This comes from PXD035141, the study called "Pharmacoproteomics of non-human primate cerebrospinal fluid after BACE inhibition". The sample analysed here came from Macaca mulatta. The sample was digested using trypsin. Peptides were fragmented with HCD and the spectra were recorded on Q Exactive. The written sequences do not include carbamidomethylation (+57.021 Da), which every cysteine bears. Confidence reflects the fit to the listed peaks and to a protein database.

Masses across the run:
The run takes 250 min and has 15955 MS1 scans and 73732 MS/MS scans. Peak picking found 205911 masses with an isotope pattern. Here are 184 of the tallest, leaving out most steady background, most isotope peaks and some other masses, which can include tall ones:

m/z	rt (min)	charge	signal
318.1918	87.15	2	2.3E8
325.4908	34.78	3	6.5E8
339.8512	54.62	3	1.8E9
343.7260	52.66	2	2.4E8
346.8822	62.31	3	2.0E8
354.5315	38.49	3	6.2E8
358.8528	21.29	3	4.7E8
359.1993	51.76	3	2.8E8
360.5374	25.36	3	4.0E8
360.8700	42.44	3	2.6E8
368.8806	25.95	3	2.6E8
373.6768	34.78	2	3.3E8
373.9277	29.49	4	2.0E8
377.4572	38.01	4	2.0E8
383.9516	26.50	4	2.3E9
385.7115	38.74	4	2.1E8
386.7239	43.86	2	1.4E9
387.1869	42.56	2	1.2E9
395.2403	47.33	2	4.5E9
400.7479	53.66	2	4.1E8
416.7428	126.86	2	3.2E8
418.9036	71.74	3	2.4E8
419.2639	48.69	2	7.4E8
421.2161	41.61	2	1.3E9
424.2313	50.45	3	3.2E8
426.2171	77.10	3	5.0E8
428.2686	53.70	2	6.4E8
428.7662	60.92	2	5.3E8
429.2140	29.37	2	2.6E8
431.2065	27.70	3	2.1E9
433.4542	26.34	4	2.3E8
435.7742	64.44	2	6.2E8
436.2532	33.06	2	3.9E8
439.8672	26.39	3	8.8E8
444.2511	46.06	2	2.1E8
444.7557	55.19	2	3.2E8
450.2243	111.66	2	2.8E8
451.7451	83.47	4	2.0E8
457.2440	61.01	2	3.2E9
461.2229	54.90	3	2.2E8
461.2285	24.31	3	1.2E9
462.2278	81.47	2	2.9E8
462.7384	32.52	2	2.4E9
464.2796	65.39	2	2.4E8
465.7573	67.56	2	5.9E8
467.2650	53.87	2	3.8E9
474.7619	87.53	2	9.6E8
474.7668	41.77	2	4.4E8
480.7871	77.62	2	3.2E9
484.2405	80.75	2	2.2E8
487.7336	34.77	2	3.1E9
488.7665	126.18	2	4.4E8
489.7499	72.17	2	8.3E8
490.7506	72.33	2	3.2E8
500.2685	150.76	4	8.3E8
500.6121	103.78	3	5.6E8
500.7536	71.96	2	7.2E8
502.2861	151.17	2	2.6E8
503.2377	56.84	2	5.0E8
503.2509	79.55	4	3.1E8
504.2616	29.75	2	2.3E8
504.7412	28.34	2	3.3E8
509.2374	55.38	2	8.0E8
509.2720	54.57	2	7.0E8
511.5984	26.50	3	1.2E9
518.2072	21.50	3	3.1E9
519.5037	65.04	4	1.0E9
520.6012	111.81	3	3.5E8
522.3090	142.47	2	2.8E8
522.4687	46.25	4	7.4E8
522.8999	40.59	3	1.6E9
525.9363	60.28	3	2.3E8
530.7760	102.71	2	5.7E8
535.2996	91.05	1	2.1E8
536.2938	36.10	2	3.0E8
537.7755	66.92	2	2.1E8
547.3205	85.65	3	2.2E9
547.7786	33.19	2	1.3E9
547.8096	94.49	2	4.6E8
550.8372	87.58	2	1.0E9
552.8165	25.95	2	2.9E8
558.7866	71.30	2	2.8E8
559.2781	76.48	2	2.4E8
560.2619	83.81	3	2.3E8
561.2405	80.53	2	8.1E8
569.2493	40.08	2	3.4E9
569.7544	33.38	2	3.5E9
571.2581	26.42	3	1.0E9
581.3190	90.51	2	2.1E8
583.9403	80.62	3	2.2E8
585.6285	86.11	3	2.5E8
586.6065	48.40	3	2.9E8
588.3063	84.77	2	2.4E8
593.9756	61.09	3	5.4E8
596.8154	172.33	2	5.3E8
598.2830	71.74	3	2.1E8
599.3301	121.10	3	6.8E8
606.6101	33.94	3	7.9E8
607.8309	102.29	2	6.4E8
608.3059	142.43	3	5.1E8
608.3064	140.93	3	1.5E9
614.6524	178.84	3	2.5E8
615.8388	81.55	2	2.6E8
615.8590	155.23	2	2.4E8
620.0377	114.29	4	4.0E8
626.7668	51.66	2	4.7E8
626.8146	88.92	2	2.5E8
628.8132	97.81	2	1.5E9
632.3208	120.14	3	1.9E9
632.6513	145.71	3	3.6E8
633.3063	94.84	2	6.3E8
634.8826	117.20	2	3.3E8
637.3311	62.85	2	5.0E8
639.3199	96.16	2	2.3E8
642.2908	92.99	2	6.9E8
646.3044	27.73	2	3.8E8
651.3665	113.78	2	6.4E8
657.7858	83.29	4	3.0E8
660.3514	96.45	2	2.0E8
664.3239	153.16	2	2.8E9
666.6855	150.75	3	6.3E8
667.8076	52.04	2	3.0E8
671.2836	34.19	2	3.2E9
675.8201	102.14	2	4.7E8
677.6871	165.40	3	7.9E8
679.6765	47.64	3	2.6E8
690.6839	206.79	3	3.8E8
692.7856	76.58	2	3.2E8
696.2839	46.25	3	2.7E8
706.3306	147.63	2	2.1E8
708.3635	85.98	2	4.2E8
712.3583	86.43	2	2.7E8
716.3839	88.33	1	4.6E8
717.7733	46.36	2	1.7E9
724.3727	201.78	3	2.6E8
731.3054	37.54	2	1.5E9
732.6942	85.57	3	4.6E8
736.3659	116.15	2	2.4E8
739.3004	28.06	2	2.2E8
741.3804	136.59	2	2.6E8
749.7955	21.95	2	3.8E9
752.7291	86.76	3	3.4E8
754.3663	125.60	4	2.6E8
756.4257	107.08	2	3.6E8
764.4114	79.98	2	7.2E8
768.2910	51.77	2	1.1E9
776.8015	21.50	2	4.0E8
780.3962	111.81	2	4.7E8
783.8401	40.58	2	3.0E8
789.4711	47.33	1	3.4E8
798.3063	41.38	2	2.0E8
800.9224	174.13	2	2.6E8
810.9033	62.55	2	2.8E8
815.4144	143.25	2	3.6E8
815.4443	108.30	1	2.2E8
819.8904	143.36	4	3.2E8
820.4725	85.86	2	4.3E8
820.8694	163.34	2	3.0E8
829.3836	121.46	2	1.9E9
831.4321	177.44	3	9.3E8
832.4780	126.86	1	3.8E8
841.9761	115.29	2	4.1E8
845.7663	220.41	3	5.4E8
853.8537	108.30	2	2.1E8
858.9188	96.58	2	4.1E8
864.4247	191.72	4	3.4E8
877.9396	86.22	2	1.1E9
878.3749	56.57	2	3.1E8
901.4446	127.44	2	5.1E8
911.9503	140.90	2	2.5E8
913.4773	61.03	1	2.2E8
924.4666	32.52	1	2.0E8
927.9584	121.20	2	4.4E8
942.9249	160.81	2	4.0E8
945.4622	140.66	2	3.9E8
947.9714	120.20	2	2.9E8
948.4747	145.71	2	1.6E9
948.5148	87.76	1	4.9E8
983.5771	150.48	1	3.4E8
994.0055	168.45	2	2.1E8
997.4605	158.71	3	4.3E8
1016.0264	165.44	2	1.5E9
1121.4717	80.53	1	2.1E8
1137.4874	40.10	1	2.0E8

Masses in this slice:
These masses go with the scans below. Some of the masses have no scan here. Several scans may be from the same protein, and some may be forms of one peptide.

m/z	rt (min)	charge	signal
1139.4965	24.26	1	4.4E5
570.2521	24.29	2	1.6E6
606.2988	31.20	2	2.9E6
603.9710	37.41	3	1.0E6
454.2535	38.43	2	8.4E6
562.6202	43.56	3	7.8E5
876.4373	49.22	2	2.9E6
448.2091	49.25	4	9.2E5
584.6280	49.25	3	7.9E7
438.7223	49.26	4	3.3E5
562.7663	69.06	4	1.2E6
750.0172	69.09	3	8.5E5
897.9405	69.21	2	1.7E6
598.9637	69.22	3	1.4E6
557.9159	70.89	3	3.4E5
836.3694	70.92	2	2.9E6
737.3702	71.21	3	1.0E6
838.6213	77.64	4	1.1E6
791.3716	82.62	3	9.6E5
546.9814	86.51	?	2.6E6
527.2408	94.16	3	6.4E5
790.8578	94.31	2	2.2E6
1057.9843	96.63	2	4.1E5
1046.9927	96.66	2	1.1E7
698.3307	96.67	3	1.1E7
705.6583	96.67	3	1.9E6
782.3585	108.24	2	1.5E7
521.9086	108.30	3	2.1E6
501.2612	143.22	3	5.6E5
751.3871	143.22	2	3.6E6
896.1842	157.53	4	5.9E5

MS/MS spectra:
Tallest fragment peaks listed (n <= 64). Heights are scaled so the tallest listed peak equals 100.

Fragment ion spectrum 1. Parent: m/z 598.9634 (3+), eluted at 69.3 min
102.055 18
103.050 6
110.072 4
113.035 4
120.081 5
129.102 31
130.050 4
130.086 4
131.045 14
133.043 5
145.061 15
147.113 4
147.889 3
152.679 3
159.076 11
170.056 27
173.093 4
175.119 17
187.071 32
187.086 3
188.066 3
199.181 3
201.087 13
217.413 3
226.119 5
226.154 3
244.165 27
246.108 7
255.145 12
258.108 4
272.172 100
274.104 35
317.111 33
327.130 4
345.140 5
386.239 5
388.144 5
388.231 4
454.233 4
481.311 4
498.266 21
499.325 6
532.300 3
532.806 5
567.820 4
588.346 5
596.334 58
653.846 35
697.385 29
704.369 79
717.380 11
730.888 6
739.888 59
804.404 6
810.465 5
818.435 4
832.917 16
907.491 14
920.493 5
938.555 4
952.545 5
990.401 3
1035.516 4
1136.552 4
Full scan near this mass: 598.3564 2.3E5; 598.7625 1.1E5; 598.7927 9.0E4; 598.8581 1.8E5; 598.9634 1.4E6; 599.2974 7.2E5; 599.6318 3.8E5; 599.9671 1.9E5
Peak identities:
175.119: y(1)
272.172: y(2)
498.266: y(4)
907.491: y(8)
532.300: y(9)(2+)
567.820: y(10)(2+)
596.334: y(11)(2+)
653.846: y(12)(2+)
704.369: y(13)(2+)
739.888: y(14)(2+)
804.404: y(15)(2+)
832.917: y(16)(2+)
131.045: b(1)
188.066: b(2)
317.111: b(3)
388.144: b(4)
255.145: y(2)-NH3
730.888: y(14)-H2O(2+)
170.056: b(2)-H2O
103.050: a(1)
159.076: internal-GE-CO
173.093: internal-AT
187.071: internal-GE
201.087: internal-EA
226.119: internal-PQ
258.108: internal-GEA
274.104: internal-TDG
345.140: internal-ATDG
102.055: Imm-E
Sequences that fit:
#1 [+43.0058]-SGEATDGARPQALPEPR, 0.90
Source protein: Chromogranin-A (CHGA, H9FPA7)

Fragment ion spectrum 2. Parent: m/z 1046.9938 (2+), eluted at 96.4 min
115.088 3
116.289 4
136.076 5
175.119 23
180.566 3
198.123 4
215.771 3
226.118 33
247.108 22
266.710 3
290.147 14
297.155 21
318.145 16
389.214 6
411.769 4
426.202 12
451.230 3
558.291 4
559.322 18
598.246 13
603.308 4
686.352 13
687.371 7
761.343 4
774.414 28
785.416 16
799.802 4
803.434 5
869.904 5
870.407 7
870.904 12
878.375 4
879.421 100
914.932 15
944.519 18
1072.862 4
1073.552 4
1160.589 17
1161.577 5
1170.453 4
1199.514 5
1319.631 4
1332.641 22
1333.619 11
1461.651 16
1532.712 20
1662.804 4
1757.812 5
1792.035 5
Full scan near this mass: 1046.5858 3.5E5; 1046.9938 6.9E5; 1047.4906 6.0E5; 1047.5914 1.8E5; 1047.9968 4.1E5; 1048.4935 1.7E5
Peak identities:
175.119: y(1)
290.147: y(2)
389.214: y(3)
559.322: y(5)
687.371: y(6)
774.414: y(7)
944.519: y(9)
1073.552: y(10)
1160.589: y(11)
1332.641: y(13)
1532.712: y(15)
1757.812: y(17)
879.421: y(17)(2+)
914.932: y(18)(2+)
761.343: b(7)
870.407: y(17)-H2O(2+)
870.904: y(17)-NH3(2+)
247.108: b(2)-H2O
318.145: b(3)-H2O
198.123: internal-PQ-CO
226.118: internal-PQ
297.155: internal-APQ
598.246: internal-PQAEGD
136.076: Imm-Y
Sequences that fit:
#1 YTAPQAEGDSEGLSQGLVDR, 0.99
Source protein: Chromogranin-A (CHGA, H9FPA7)

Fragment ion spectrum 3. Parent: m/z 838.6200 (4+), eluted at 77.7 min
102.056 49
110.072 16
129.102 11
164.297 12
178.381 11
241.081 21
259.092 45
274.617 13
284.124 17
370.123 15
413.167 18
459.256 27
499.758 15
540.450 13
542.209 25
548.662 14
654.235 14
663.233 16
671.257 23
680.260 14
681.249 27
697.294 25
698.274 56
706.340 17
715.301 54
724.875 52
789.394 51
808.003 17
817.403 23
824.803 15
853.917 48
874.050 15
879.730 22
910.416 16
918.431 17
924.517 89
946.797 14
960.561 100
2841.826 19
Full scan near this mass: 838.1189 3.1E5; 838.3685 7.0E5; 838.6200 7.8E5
Peak identities:
459.256: y(4)
924.517: y(9)
724.875: y(14)(2+)
789.394: y(15)(2+)
853.917: y(16)(2+)
918.431: y(17)(2+)
715.301: b(7)
129.102: y(1)-H2O
697.294: b(7)-H2O
698.274: b(7)-NH3
241.081: internal-EE-H2O
259.092: internal-EE
284.124: internal-PGE
413.167: internal-PGEE
542.209: internal-PGEEE
102.056: Imm-E
110.072: Imm-H
Sequences that fit:
#1 TEGNNQAPGEEEEEEEEATNTHPPASLPSQK picked at isotope +2, 0.60
#2 anything else, 0.40
Source protein: Chromogranin-A (CHGA, H9FPA7), if the peptide is right

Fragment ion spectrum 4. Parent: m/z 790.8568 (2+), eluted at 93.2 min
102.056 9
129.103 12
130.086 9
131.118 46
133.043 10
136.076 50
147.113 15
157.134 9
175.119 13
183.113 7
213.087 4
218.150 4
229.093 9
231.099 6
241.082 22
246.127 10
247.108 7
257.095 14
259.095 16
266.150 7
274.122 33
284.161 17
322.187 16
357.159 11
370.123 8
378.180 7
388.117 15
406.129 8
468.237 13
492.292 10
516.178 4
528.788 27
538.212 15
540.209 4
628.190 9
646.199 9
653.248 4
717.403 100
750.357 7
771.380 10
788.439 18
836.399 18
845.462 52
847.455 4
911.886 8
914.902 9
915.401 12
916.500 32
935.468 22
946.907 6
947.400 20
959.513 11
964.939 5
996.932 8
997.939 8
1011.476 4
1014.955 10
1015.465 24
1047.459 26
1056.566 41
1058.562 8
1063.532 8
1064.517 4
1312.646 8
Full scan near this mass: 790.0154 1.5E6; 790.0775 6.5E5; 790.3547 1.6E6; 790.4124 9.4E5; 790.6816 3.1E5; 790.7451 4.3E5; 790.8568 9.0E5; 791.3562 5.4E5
Peak identities:
175.119: y(1)
322.187: y(2)
492.292: y(4)
717.403: y(6)
788.439: y(7)
845.462: y(8)
916.500: y(9)
1063.532: y(10)
259.095: b(2)
241.082: b(2)-H2O
370.123: b(3)-H2O
646.199: b(5)-H2O
102.056: a(1)
231.099: a(2)
388.117: internal-EEM[+15.9949]-H2O
406.129: internal-EEM[+15.9949]
Sequences that fit:
#1 EEEEM[+15.9949]AGAPQGLFR picked at isotope +1, 0.99
Source protein: Chromogranin-A (CHGA, H9FPA7)

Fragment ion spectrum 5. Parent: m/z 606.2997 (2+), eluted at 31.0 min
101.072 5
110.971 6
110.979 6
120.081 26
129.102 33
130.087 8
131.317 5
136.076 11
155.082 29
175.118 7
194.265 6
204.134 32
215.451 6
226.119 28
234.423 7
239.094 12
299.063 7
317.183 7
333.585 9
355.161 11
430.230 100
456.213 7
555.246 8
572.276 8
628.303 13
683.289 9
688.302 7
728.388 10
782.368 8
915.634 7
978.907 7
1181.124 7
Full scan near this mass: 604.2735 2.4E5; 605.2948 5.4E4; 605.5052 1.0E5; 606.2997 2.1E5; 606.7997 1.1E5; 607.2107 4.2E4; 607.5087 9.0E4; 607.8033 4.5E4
Peak identities:
204.134: y(2)
430.230: y(4)
728.388: y(7)
155.082: b(2)
226.119: b(3)
355.161: b(4)
555.246: b(6)
782.368: b(8)
129.102: y(1)-H2O
130.087: y(1)-NH3
101.072: Imm-Q
Sequences that fit:
#1 PGAEEAQVPEGK, 0.99
Source protein: Chromogranin-A (CHGA, H9FPA7)

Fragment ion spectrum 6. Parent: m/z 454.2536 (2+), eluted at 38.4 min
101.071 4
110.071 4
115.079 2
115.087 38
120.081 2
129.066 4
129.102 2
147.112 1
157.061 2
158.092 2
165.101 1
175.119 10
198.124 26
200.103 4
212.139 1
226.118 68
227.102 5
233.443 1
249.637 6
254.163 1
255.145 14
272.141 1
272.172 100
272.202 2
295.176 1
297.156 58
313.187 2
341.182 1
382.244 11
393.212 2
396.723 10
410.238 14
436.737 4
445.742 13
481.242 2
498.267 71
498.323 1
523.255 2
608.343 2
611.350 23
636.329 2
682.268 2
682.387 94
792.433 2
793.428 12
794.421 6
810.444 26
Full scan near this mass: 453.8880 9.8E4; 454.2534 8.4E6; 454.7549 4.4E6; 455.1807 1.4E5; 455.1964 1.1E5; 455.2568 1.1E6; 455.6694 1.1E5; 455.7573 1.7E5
Against scan 1, this peptide measures about 887.38 Da lighter. Recurring here: scan 1's y(1), y(2) and y(4).
Peak identities:
175.119: y(1)
272.172: y(2)
498.267: y(4)
249.637: y(4)(2+)
611.350: y(5)
682.387: y(6)
810.444: y(7)
226.118: b(2)
297.156: b(3)
410.238: b(4)
636.329: b(6)
158.092: y(1)-NH3
254.163: y(2)-H2O
255.145: y(2)-NH3
481.242: y(4)-NH3
792.433: y(7)-H2O
396.723: y(7)-H2O(2+)
393.212: b(4)-NH3
198.124: a(2)
382.244: a(4)
608.343: a(6)
445.742: p-NH3(2+)
200.103: internal-QA
227.102: internal-PE
313.187: internal-QAL
101.071: Imm-Q
Sequences that fit:
#1 PQALPEPR, 0.99
Source protein: Chromogranin-A (CHGA, H9FPA7)

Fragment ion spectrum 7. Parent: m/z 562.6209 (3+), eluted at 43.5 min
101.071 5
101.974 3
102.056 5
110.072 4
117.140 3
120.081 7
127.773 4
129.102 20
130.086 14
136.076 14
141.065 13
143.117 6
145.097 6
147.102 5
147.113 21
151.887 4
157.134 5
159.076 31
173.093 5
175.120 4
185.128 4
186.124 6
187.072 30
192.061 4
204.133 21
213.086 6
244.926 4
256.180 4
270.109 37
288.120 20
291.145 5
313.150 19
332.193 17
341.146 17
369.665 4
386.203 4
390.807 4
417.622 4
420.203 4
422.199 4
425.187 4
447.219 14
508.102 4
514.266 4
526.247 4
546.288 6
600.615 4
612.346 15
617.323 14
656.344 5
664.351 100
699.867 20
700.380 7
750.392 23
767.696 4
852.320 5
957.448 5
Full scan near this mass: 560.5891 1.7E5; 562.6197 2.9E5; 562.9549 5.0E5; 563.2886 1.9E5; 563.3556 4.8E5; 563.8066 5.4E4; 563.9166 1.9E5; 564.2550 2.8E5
Peak identities:
147.113: y(1)
204.133: y(2)
332.193: y(4)
447.219: y(5)
546.288: y(6)
617.323: y(7)
664.351: y(14)(2+)
699.867: y(15)(2+)
750.392: y(16)(2+)
187.072: b(2)
288.120: b(3)
129.102: y(1)-H2O
130.086: y(1)-NH3
186.124: y(2)-H2O
270.109: b(3)-H2O
341.146: b(4)-H2O
159.076: a(2)
145.097: internal-TA-CO
157.134: internal-AL-CO
173.093: internal-TA
185.128: internal-AL
102.056: Imm-E
Sequences that fit:
#1 GETAPGRSEALAVDGAGK, 0.99
Source protein: Chromogranin-A (CHGA, H9FPA7)

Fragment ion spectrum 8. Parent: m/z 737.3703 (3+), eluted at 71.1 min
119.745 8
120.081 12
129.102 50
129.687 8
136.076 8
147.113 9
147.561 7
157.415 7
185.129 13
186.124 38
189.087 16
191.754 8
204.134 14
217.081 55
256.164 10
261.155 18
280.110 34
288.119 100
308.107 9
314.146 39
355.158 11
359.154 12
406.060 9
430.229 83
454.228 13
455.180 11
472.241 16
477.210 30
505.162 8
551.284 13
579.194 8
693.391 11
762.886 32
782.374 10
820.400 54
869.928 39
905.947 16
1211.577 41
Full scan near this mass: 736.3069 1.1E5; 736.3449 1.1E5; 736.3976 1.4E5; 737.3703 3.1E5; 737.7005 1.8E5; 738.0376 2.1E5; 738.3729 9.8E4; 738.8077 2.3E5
Peak identities:
147.113: y(1)
204.134: y(2)
430.229: y(4)
1211.577: y(12)
762.886: y(16)(2+)
820.400: y(17)(2+)
869.928: y(18)(2+)
217.081: b(2)
288.119: b(3)
472.241: b(5)
129.102: y(1)-H2O
186.124: y(2)-H2O
454.228: b(5)-H2O
189.087: a(2)
185.129: internal-AL
256.164: internal-ALA
355.158: internal-PGAE
Sequences that fit:
#1 SEALAVDGAGKPGAEEAQVPEGK, 0.90
Source protein: Chromogranin-A (CHGA, H9FPA7)

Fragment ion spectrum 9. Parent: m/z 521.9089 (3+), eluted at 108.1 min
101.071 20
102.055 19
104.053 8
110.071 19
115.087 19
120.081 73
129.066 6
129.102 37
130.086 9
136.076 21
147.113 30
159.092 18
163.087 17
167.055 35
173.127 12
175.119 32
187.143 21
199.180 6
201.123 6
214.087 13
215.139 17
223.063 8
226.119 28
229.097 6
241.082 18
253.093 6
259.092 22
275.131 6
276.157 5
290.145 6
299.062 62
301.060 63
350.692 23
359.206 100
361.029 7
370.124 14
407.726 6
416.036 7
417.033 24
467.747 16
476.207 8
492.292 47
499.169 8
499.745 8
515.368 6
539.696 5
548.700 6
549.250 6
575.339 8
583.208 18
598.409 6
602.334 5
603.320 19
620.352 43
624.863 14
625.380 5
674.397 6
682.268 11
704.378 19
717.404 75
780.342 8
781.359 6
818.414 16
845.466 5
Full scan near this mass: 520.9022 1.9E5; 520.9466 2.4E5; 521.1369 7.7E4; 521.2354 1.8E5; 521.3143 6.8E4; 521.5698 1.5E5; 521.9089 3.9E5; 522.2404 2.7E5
Peak identities:
175.119: y(1)
492.292: y(4)
620.352: y(5)
717.404: y(6)
359.206: y(6)(2+)
845.466: y(8)
259.092: b(2)
603.320: y(5)-NH3
350.692: y(6)-NH3(2+)
241.082: b(2)-H2O
370.124: b(3)-H2O
499.169: b(4)-H2O
102.055: a(1)
129.066: internal-AG
226.119: internal-PQ
101.071: Imm-Q
104.053: Imm-M
120.081: Imm-F
Sequences that fit:
#1 EEEEMAGAPQGLFR, 0.90
Source protein: Chromogranin-A (CHGA, H9FPA7)

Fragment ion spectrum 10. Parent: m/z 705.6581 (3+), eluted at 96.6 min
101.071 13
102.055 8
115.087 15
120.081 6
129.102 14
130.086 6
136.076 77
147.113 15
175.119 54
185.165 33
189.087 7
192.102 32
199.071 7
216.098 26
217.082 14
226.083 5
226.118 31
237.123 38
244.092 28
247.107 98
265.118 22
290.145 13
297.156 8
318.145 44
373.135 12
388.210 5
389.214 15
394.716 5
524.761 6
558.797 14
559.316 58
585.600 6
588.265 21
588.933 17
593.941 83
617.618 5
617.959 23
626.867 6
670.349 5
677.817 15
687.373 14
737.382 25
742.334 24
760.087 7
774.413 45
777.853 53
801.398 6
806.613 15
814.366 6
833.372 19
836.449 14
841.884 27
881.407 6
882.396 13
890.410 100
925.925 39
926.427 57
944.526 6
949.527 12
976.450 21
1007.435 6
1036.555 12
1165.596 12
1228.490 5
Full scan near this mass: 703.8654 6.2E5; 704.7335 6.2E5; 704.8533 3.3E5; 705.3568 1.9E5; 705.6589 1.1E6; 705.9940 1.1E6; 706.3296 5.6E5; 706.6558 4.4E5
Against scan 2, the neutral mass is about 21.98 Da heavier. The peaks in common include scan 2's y(1), y(2), y(3), y(5), y(6), y(7) and y(9). Shifted by that mass, divided by the ion's charge: that scan's y(17)(2+) to 890.410, y(18)(2+) to 925.925.
Peak identities:
175.119: y(1)
290.145: y(2)
389.214: y(3)
559.316: y(5)
687.373: y(6)
774.413: y(7)
944.526: y(9)
677.817: y(13)(2+)
742.334: y(14)(2+)
777.853: y(15)(2+)
841.884: y(16)(2+)
890.410: y(17)(2+)
593.941: y(17)(3+)
925.925: y(18)(2+)
617.618: y(18)(3+)
976.450: y(19)(2+)
265.118: b(2)
670.349: y(6)-NH3
833.372: y(16)-NH3(2+)
881.407: y(17)-H2O(2+)
247.107: b(2)-H2O
318.145: b(3)-H2O
237.123: a(2)
189.087: internal-SE-CO
199.071: internal-SE-H2O
216.098: internal-SQ
217.082: internal-SE
226.118: internal-PQ
297.156: internal-APQ
101.071: Imm-Q
102.055: Imm-E
136.076: Imm-Y
926.427: y(18)(2+) M+1
Sequences that fit:
#1 YTAPQAEGDSEGLSQGLVDR plus a sodium ion in place of a proton (+21.982 Da), site not determined, 0.90
Source protein: Chromogranin-A (CHGA, H9FPA7)

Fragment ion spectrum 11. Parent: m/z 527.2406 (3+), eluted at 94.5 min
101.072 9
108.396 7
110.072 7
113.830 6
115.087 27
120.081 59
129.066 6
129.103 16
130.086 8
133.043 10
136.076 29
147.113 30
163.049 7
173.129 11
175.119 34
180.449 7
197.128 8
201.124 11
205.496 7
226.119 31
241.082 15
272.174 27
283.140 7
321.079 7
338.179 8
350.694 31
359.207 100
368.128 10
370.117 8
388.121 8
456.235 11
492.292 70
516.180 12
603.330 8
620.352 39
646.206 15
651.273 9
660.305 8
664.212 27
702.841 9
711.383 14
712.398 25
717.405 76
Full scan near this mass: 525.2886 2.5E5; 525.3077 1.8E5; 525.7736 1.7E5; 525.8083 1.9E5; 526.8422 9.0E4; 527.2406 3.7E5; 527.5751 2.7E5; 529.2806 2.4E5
Against scan 9, this peptide measures about 16.00 Da heavier. The peaks in common include that scan's y(1), y(4), y(5), y(6) and y(6)(2+).
Peak identities:
175.119: y(1)
492.292: y(4)
620.352: y(5)
717.405: y(6)
359.207: y(6)(2+)
664.212: b(5)
603.330: y(5)-NH3
350.694: y(6)-NH3(2+)
241.082: b(2)-H2O
646.206: b(5)-H2O
129.066: internal-AG
226.119: internal-PQ
283.140: internal-PQG
101.072: Imm-Q
120.081: Imm-F
Sequences that fit:
#1 EEEEM[+15.9949]AGAPQGLFR, 0.90
Source protein: Chromogranin-A (CHGA, H9FPA7)

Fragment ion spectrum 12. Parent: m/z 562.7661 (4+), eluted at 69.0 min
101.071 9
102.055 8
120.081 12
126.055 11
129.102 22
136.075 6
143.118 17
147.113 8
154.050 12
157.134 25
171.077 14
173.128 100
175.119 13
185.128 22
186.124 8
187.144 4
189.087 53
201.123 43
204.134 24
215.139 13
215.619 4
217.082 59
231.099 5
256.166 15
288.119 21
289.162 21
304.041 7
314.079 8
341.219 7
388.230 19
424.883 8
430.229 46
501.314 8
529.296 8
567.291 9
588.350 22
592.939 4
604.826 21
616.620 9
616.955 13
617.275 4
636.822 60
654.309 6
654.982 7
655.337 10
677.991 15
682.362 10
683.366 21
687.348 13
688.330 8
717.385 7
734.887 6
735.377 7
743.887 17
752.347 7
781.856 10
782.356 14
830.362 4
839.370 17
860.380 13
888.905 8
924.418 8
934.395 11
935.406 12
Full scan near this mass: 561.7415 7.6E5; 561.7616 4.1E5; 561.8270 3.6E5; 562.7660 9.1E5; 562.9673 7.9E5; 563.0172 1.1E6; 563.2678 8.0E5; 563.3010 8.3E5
Peak identities:
147.113: y(1)
204.134: y(2)
430.229: y(4)
215.619: y(4)(2+)
529.296: y(5)
781.856: y(16)(2+)
839.370: y(17)(2+)
888.905: y(18)(2+)
592.939: y(18)(3+)
924.418: y(19)(2+)
616.620: y(19)(3+)
654.309: y(20)(3+)
677.991: y(21)(3+)
217.082: b(2)
288.119: b(3)
860.380: b(18)(2+)
129.102: y(1)-H2O
186.124: y(2)-H2O
830.362: y(17)-H2O(2+)
189.087: a(2)
256.166: internal-ALA
101.071: Imm-Q
102.055: Imm-E
616.955: y(19)(3+) M+1
782.356: y(16)(2+) M+1
Sequences that fit:
#1 SEALAVDGAGKPGAEEAQVPEGK with a calcium ion in place of two protons (+37.947 Da) (unlocalised), 0.40
#2 anything else, 0.60
Source protein: Chromogranin-A (CHGA, H9FPA7), if the peptide is right

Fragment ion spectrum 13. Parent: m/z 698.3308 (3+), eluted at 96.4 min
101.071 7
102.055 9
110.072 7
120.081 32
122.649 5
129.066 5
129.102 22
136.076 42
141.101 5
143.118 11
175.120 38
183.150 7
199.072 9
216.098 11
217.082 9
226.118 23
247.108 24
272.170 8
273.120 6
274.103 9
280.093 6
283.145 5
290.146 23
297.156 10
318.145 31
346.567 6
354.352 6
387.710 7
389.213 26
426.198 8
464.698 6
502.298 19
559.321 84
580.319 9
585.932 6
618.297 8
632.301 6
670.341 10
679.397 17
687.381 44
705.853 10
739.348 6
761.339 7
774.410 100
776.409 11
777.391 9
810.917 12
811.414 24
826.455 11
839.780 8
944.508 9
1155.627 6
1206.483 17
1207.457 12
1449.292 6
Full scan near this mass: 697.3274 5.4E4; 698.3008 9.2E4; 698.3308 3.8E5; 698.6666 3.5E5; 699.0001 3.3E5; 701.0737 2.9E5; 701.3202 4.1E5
The same neutral mass as scan 2, at another charge and at about the same time. The peaks in common include that scan's b(7), y(1), y(2), y(3), y(5), y(6), y(7) and y(9).
Peak identities:
175.120: y(1)
290.146: y(2)
389.213: y(3)
502.298: y(4)
559.321: y(5)
687.381: y(6)
774.410: y(7)
387.710: y(7)(2+)
944.508: y(9)
632.301: b(6)
761.339: b(7)
1206.483: b(12)
273.120: y(2)-NH3
670.341: y(6)-NH3
247.108: b(2)-H2O
318.145: b(3)-H2O
199.072: internal-SE-H2O
216.098: internal-SQ
217.082: internal-SE
226.118: internal-PQ
274.103: internal-SEG
297.156: internal-APQ
426.198: internal-PQAE
101.071: Imm-Q
102.055: Imm-E
136.076: Imm-Y
Sequences that fit:
#1 YTAPQAEGDSEGLSQGLVDR, 0.99
Source protein: Chromogranin-A (CHGA, H9FPA7)

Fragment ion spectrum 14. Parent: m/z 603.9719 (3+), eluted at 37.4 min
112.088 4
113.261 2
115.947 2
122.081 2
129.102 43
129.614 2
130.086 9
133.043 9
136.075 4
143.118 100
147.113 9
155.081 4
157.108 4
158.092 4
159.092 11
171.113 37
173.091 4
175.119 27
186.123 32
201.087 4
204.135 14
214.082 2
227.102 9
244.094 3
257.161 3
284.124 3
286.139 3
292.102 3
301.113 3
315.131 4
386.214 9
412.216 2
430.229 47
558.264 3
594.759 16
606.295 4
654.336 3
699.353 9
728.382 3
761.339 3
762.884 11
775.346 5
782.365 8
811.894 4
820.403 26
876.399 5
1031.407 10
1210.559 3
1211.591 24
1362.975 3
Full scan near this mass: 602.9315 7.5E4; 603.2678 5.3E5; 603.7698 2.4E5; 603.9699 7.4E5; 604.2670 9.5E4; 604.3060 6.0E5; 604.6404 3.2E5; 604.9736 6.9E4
Relative to scan 8, the neutral mass is about 400.20 Da lighter. The peaks in common include that scan's y(1), y(2), y(4), y(12), y(16)(2+) and y(17)(2+).
Peak identities:
147.113: y(1)
204.135: y(2)
430.229: y(4)
728.382: y(7)
1211.591: y(12)
606.295: y(12)(2+)
762.884: y(16)(2+)
820.403: y(17)(2+)
171.113: b(2)
286.139: b(3)
129.102: y(1)-H2O
130.086: y(1)-NH3
186.123: y(2)-H2O
412.216: y(4)-H2O
811.894: y(17)-NH3(2+)
143.118: a(2)
155.081: internal-PG
173.091: internal-AE-CO
201.087: internal-AE
227.102: internal-PE
244.094: internal-DGA
257.161: internal-AGK
284.124: internal-PEG
301.113: internal-DGAG
Sequences that fit:
#1 AVDGAGKPGAEEAQVPEGK, 0.90
Source protein: Chromogranin-A (CHGA, H9FPA7)

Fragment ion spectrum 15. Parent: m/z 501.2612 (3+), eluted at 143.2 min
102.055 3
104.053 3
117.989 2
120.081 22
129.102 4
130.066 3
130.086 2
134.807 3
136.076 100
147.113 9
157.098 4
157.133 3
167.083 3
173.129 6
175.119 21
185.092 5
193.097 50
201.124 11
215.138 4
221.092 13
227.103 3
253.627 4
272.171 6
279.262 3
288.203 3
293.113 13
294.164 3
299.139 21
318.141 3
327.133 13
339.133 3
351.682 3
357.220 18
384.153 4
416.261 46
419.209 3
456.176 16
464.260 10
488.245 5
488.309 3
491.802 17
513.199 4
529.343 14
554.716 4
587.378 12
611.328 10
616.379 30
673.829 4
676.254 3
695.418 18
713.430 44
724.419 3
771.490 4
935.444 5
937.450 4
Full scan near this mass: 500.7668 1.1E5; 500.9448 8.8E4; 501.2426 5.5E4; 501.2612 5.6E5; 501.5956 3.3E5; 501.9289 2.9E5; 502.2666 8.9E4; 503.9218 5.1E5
Peak identities:
175.119: y(1)
288.203: y(2)
416.261: y(4)
529.343: y(5)
616.379: y(6)
713.430: y(7)
357.220: y(7)(2+)
221.092: b(2)
384.153: b(3)
676.254: b(5)
695.418: y(7)-H2O
193.097: a(2)
157.098: internal-PS-CO
167.083: internal-PS-H2O
173.129: internal-SI-CO
185.092: internal-PS
201.124: internal-SI
293.113: internal-YE
299.139: internal-YY-CO
327.133: internal-YY
456.176: internal-YYE
102.055: Imm-E
136.076: Imm-Y
Sequences that fit:
#1 GYYYEIPSIGAIR, 0.99
Source protein: Calcium voltage-gated channel auxiliary subunit alpha2delta 1 (CACNA2D1, A0A1D5QVR4)

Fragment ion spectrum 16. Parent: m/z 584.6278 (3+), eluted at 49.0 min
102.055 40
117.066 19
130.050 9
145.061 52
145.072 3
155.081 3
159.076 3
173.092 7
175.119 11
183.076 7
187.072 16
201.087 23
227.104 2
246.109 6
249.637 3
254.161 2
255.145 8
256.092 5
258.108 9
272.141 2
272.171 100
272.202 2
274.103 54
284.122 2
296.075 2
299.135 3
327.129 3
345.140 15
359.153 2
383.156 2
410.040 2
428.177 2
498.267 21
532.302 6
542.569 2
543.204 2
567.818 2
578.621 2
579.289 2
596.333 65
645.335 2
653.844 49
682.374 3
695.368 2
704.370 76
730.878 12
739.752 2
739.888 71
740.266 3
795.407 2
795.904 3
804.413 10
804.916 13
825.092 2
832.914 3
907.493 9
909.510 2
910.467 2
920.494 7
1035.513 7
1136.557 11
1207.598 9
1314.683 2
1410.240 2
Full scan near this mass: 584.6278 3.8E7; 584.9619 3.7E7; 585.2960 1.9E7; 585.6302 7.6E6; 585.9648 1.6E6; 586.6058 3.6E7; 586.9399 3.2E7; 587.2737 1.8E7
Relative to scan 1, the neutral mass is about 43.01 Da lighter. Shared peaks include that scan's y(9)(2+), y(10)(2+), y(11)(2+), y(12)(2+), y(13)(2+), y(14)(2+), y(15)(2+) and y(16)(2+). Shifted by that mass: that scan's b(2) to 145.061, b(3) to 274.103, b(4) to 345.140.
Peak identities:
175.119: y(1)
272.171: y(2)
498.267: y(4)
249.637: y(4)(2+)
907.493: y(8)
532.302: y(9)(2+)
567.818: y(10)(2+)
596.333: y(11)(2+)
653.844: y(12)(2+)
704.370: y(13)(2+)
739.888: y(14)(2+)
804.413: y(15)(2+)
832.914: y(16)(2+)
145.061: b(2)
274.103: b(3)
345.140: b(4)
254.161: y(2)-H2O
255.145: y(2)-NH3
645.335: y(12)-NH3(2+)
695.368: y(13)-H2O(2+)
730.878: y(14)-H2O(2+)
795.407: y(15)-H2O(2+)
256.092: b(3)-H2O
327.129: b(4)-H2O
428.177: b(5)-H2O
543.204: b(6)-H2O
117.066: a(2)
246.109: a(3)
578.621: p-H2O(3+)
155.081: internal-AT-H2O
159.076: internal-GE-CO
173.092: internal-AT
183.076: internal-EA-H2O
187.072: internal-GE
201.087: internal-EA
227.104: internal-PE
258.108: internal-GEA
359.153: internal-GEAT
102.055: Imm-E
795.904: y(15)-H2O(2+) M+1
804.916: y(15)(2+) M+1
Sequences that fit:
#1 SGEATDGARPQALPEPR, 0.99
Source protein: Chromogranin-A (CHGA, H9FPA7)

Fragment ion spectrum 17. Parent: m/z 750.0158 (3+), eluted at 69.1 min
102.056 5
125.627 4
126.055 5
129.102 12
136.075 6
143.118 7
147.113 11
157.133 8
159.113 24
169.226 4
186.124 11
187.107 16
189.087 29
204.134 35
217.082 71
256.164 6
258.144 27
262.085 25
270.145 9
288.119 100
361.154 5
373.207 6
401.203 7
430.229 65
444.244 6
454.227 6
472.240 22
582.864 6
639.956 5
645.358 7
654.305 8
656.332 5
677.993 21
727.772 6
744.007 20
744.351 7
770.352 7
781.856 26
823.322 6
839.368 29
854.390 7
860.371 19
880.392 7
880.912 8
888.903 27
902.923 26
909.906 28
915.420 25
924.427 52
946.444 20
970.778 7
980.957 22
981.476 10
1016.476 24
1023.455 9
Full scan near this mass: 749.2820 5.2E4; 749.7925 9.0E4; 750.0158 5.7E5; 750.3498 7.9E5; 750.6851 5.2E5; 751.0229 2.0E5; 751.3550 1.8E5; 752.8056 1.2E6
Peak identities:
147.113: y(1)
204.134: y(2)
430.229: y(4)
781.856: y(16)(2+)
839.368: y(17)(2+)
888.903: y(18)(2+)
924.427: y(19)(2+)
980.957: y(20)(2+)
1016.476: y(21)(2+)
677.993: y(21)(3+)
217.082: b(2)
288.119: b(3)
401.203: b(4)
472.240: b(5)
860.371: b(18)(2+)
909.906: b(19)(2+)
129.102: y(1)-H2O
186.124: y(2)-H2O
187.107: y(2)-NH3
880.392: y(18)-NH3(2+)
915.420: y(19)-H2O(2+)
454.227: b(5)-H2O
189.087: a(2)
373.207: a(4)
444.244: a(5)
744.007: p-H2O(3+)
256.164: internal-ALA
102.056: Imm-E
Sequences that fit:
#1 SEALAVDGAGKPGAEEAQVPEGK with a calcium ion in place of two protons (+37.947 Da) (unlocalised), 0.40
#2 anything else, 0.60
Source protein: Chromogranin-A (CHGA, H9FPA7), if the peptide is right

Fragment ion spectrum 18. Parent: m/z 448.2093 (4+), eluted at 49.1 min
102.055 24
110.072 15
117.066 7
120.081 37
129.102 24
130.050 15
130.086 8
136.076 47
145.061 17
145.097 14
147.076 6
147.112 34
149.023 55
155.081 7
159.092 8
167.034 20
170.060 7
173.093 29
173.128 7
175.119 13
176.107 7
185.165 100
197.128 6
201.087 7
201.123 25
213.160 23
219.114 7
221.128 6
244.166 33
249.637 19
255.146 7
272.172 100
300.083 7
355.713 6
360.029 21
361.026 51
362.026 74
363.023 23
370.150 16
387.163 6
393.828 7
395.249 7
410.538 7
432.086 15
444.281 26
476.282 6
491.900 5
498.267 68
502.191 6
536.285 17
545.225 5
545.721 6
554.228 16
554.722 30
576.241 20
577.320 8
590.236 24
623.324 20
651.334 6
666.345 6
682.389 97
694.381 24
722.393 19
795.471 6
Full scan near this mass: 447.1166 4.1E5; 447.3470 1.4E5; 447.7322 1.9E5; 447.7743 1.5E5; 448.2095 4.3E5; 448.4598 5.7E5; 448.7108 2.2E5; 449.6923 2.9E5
Peak identities:
175.119: y(1)
272.172: y(2)
498.267: y(4)
249.637: y(4)(2+)
682.389: y(6)
145.061: b(2)
554.722: b(11)(2+)
590.236: b(12)(2+)
255.146: y(2)-NH3
117.066: a(2)
102.055: Imm-E
Sequences that fit:
#1 SGEATDGARPQALPEPR plus a calcium ion in place of two protons (+37.947 Da), site not determined, 0.40
#2 anything else, 0.60
Source protein: Chromogranin-A (CHGA, H9FPA7), if the peptide is right

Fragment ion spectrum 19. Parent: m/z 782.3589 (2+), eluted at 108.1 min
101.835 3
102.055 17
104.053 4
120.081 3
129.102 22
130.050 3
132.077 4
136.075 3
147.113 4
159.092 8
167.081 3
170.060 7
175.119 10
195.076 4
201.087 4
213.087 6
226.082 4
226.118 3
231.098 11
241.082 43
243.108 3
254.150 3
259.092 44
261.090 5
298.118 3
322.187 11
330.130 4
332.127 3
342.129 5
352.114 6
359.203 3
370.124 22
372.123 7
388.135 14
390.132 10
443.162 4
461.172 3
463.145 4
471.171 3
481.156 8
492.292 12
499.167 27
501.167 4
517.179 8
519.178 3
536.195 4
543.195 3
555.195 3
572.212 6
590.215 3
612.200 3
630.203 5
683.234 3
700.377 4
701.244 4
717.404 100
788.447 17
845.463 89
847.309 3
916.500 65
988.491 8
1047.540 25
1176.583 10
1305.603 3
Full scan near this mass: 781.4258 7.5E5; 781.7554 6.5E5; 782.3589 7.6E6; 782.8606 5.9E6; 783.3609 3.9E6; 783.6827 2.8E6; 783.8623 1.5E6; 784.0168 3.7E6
Same neutral mass as scan 9, at another charge and at about the same time. Shared peaks include that scan's b(2), y(1), y(4), y(6) and y(8).
Peak identities:
175.119: y(1)
322.187: y(2)
492.292: y(4)
717.404: y(6)
788.447: y(7)
845.463: y(8)
916.500: y(9)
1047.540: y(10)
1176.583: y(11)
259.092: b(2)
388.135: b(3)
517.179: b(4)
847.309: b(8)
700.377: y(6)-NH3
241.082: b(2)-H2O
370.124: b(3)-H2O
499.167: b(4)-H2O
630.203: b(5)-H2O
701.244: b(6)-H2O
102.055: a(1)
231.098: a(2)
226.118: internal-PQ
261.090: internal-EM
332.127: internal-EMA
372.123: internal-EEM-H2O
390.132: internal-EEM
461.172: internal-EEMA
519.178: internal-EEEM
104.053: Imm-M
120.081: Imm-F
Sequences that fit:
#1 EEEEMAGAPQGLFR, 0.99
Source protein: Chromogranin-A (CHGA, H9FPA7)

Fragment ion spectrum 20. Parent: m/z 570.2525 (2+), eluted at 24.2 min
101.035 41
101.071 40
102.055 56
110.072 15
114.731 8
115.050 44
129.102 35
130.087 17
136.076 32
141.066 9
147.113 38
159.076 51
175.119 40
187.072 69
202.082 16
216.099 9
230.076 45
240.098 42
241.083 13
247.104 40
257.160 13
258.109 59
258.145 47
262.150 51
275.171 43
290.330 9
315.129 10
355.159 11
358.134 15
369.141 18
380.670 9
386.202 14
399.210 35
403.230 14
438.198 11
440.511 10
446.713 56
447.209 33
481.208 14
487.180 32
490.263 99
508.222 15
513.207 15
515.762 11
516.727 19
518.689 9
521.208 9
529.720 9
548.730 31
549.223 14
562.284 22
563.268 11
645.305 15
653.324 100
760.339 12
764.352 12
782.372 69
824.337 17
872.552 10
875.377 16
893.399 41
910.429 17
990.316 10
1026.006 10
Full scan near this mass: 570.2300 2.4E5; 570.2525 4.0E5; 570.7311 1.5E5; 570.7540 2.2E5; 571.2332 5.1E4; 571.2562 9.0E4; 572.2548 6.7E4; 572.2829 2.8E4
Peak identities:
147.113: y(1)
275.171: y(2)
403.230: y(3)
490.263: y(4)
653.324: y(5)
782.372: y(6)
910.429: y(7)
101.035: b(1)
230.076: b(2)
358.134: b(3)
487.180: b(4)
129.102: y(1)-H2O
130.087: y(1)-NH3
257.160: y(2)-H2O
258.145: y(2)-NH3
386.202: y(3)-NH3
764.352: y(6)-H2O
893.399: y(7)-NH3
446.713: y(7)-H2O(2+)
447.209: y(7)-NH3(2+)
202.082: a(2)
216.099: internal-SQ
240.098: internal-EQ-H2O
258.109: internal-EQ
101.071: Imm-Q
102.055: Imm-E
136.076: Imm-Y
Sequences that fit:
#1 [+43.0058]-GEQEYSQQK, 0.90
Source protein: Chromogranin-A (CHGA, H9FPA7)

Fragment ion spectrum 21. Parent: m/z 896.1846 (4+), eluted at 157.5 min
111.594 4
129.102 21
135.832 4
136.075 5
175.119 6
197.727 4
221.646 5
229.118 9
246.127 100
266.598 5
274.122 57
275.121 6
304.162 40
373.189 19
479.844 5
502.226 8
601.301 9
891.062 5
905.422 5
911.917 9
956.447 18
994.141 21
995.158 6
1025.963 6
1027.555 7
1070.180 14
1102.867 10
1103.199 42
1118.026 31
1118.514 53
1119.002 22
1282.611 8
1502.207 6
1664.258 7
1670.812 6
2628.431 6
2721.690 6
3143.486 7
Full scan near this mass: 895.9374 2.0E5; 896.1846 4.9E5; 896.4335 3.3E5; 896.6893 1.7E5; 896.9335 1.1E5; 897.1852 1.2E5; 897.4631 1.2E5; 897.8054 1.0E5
Peak identities:
175.119: y(1)
304.162: y(2)
911.917: y(15)(2+)
1025.963: y(17)(2+)
1118.026: y(19)(2+)
1102.867: y(29)(3+)
274.122: b(2)
373.189: b(3)
502.226: b(4)
601.301: b(5)
3143.486: b(28)-H2O
246.127: a(2)
229.118: internal-VE
1103.199: y(29)(3+) M+1
Sequences that fit:
#1 CIVEVISDTLSKPSPMPVSQECFETLRGDER picked at isotope +2, 0.90
Source protein: Chromogranin-A (CHGA, H9FPA7)

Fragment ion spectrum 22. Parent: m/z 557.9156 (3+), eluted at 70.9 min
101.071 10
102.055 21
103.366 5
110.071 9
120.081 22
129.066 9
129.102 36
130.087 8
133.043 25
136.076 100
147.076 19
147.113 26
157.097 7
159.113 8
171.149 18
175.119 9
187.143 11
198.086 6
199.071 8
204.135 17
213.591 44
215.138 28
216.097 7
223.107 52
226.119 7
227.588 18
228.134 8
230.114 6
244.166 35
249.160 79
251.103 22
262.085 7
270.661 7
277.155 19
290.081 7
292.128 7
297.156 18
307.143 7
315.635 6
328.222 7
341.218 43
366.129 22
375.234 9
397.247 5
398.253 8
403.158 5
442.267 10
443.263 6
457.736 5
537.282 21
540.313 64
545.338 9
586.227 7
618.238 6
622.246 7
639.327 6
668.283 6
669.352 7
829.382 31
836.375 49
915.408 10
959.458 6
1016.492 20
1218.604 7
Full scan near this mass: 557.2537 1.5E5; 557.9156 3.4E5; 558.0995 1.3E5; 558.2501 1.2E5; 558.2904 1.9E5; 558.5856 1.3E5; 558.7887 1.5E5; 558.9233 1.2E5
Peak identities:
147.113: y(1)
244.166: y(2)
443.263: y(5)
540.313: y(6)
270.661: y(6)(2+)
669.352: y(7)
829.382: y(8)
251.103: b(2)
366.129: b(3)
129.102: y(1)-H2O
130.087: y(1)-NH3
223.107: a(2)
836.375: p(2+)
226.119: internal-PGA
297.156: internal-PGAA
101.071: Imm-Q
102.055: Imm-E
133.043: Imm-C(cam)
136.076: Imm-Y
Sequences that fit:
#1 SYDYQSVCEPGAAPK, 0.99
Source protein: Calcium voltage-gated channel auxiliary subunit alpha2delta 1 (CACNA2D1, A0A1D5QVR4)

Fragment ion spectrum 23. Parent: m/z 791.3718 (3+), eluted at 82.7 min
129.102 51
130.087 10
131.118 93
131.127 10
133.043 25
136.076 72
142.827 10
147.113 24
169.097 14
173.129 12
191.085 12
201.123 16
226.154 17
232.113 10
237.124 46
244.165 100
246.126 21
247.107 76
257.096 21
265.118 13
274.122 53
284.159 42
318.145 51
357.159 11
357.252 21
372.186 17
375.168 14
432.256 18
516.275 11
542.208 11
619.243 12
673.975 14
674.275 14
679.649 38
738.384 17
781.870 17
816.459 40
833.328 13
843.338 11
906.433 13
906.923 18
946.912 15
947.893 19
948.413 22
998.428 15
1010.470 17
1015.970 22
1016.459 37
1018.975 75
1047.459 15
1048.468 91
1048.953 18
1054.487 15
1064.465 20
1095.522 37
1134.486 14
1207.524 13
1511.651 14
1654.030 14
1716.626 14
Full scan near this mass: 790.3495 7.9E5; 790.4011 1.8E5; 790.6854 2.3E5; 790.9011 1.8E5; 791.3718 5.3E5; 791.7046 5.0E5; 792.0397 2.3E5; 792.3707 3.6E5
Peak identities:
147.113: y(1)
432.256: y(3)
816.459: y(7)
516.275: y(9)(2+)
906.433: y(17)(2+)
1018.975: y(19)(2+)
679.649: y(19)(3+)
1054.487: y(20)(2+)
265.118: b(2)
129.102: y(1)-H2O
130.087: y(1)-NH3
1010.470: y(19)-NH3(2+)
247.107: b(2)-H2O
318.145: b(3)-H2O
237.124: a(2)
136.076: Imm-Y
Sequences that fit:
#1 YTAPQAEGDSEGLSQGLVDREK plus a sodium ion in place of a proton (+21.982 Da), site not determined, 0.40
#2 anything else, 0.60
Source protein: Chromogranin-A (CHGA, H9FPA7), if the peptide is right

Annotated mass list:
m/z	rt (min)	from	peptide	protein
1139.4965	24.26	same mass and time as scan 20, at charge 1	[+43.0058]-GEQEYSQQK	CHGA
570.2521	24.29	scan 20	[+43.0058]-GEQEYSQQK	CHGA
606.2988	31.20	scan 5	PGAEEAQVPEGK	CHGA
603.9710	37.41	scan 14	AVDGAGKPGAEEAQVPEGK	CHGA
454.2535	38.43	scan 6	PQALPEPR	CHGA
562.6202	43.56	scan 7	GETAPGRSEALAVDGAGK	CHGA
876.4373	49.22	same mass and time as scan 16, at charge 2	SGEATDGARPQALPEPR	CHGA
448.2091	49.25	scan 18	SGEATDGARPQALPEPR with a calcium ion in place of two protons (+37.947 Da) (unlocalised) (only a guess)	CHGA, if the peptide is right
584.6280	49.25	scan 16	SGEATDGARPQALPEPR	CHGA
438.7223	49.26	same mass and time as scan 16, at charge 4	SGEATDGARPQALPEPR	CHGA
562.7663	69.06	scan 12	SEALAVDGAGKPGAEEAQVPEGK and a calcium ion in place of two protons (+37.947 Da), position not fixed by the fragments (only a guess)	CHGA, if the peptide is right
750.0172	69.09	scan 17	SEALAVDGAGKPGAEEAQVPEGK, carrying a calcium ion in place of two protons (+37.947 Da) at an undetermined site (only a guess)	CHGA, if the peptide is right
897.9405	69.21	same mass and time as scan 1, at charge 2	[+43.0058]-SGEATDGARPQALPEPR	CHGA
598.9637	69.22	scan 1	[+43.0058]-SGEATDGARPQALPEPR	CHGA
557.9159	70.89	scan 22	SYDYQSVCEPGAAPK	CACNA2D1
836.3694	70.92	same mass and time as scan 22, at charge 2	SYDYQSVCEPGAAPK	CACNA2D1
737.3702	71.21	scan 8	SEALAVDGAGKPGAEEAQVPEGK	CHGA
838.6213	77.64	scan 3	TEGNNQAPGEEEEEEEEATNTHPPASLPSQK picked at isotope +2 (uncertain)	CHGA, if the peptide is right
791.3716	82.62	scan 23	YTAPQAEGDSEGLSQGLVDREK, carrying a sodium ion in place of a proton (+21.982 Da) at an undetermined site (only a guess)	CHGA, if the peptide is right
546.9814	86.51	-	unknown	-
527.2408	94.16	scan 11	EEEEM[+15.9949]AGAPQGLFR	CHGA
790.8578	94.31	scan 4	EEEEM[+15.9949]AGAPQGLFR picked at isotope +1	CHGA
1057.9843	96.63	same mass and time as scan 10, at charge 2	YTAPQAEGDSEGLSQGLVDR, carrying a sodium ion in place of a proton (+21.982 Da) at an undetermined site	CHGA
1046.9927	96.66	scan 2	YTAPQAEGDSEGLSQGLVDR	CHGA
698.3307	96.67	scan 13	YTAPQAEGDSEGLSQGLVDR	CHGA
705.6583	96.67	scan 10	YTAPQAEGDSEGLSQGLVDR plus a sodium ion in place of a proton (+21.982 Da), site not determined	CHGA
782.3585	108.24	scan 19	EEEEMAGAPQGLFR	CHGA
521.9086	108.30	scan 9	EEEEMAGAPQGLFR	CHGA
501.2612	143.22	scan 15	GYYYEIPSIGAIR	CACNA2D1
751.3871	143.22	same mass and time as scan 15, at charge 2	GYYYEIPSIGAIR	CACNA2D1
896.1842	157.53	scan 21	CIVEVISDTLSKPSPMPVSQECFETLRGDER picked at isotope +2	CHGA

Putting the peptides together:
- Scans 1, 2, 4, 5, 6, 7, 8, 9, 10, 11, 13, 14, 16, 19, 20 and 21: 10 peptides of Chromogranin-A (CHGA, H9FPA7). These scans cover residues 35-65, 142-158, 194-213 and 267-319 of its 458 residues. Scans 3, 12, 17, 18 and 23 may belong here too.
- Scans 15 and 22: 2 peptides of Calcium voltage-gated channel auxiliary subunit alpha2delta 1 (CACNA2D1, A0A1D5QVR4). These scans cover residues 408-420 and 897-911 of its 1103 residues.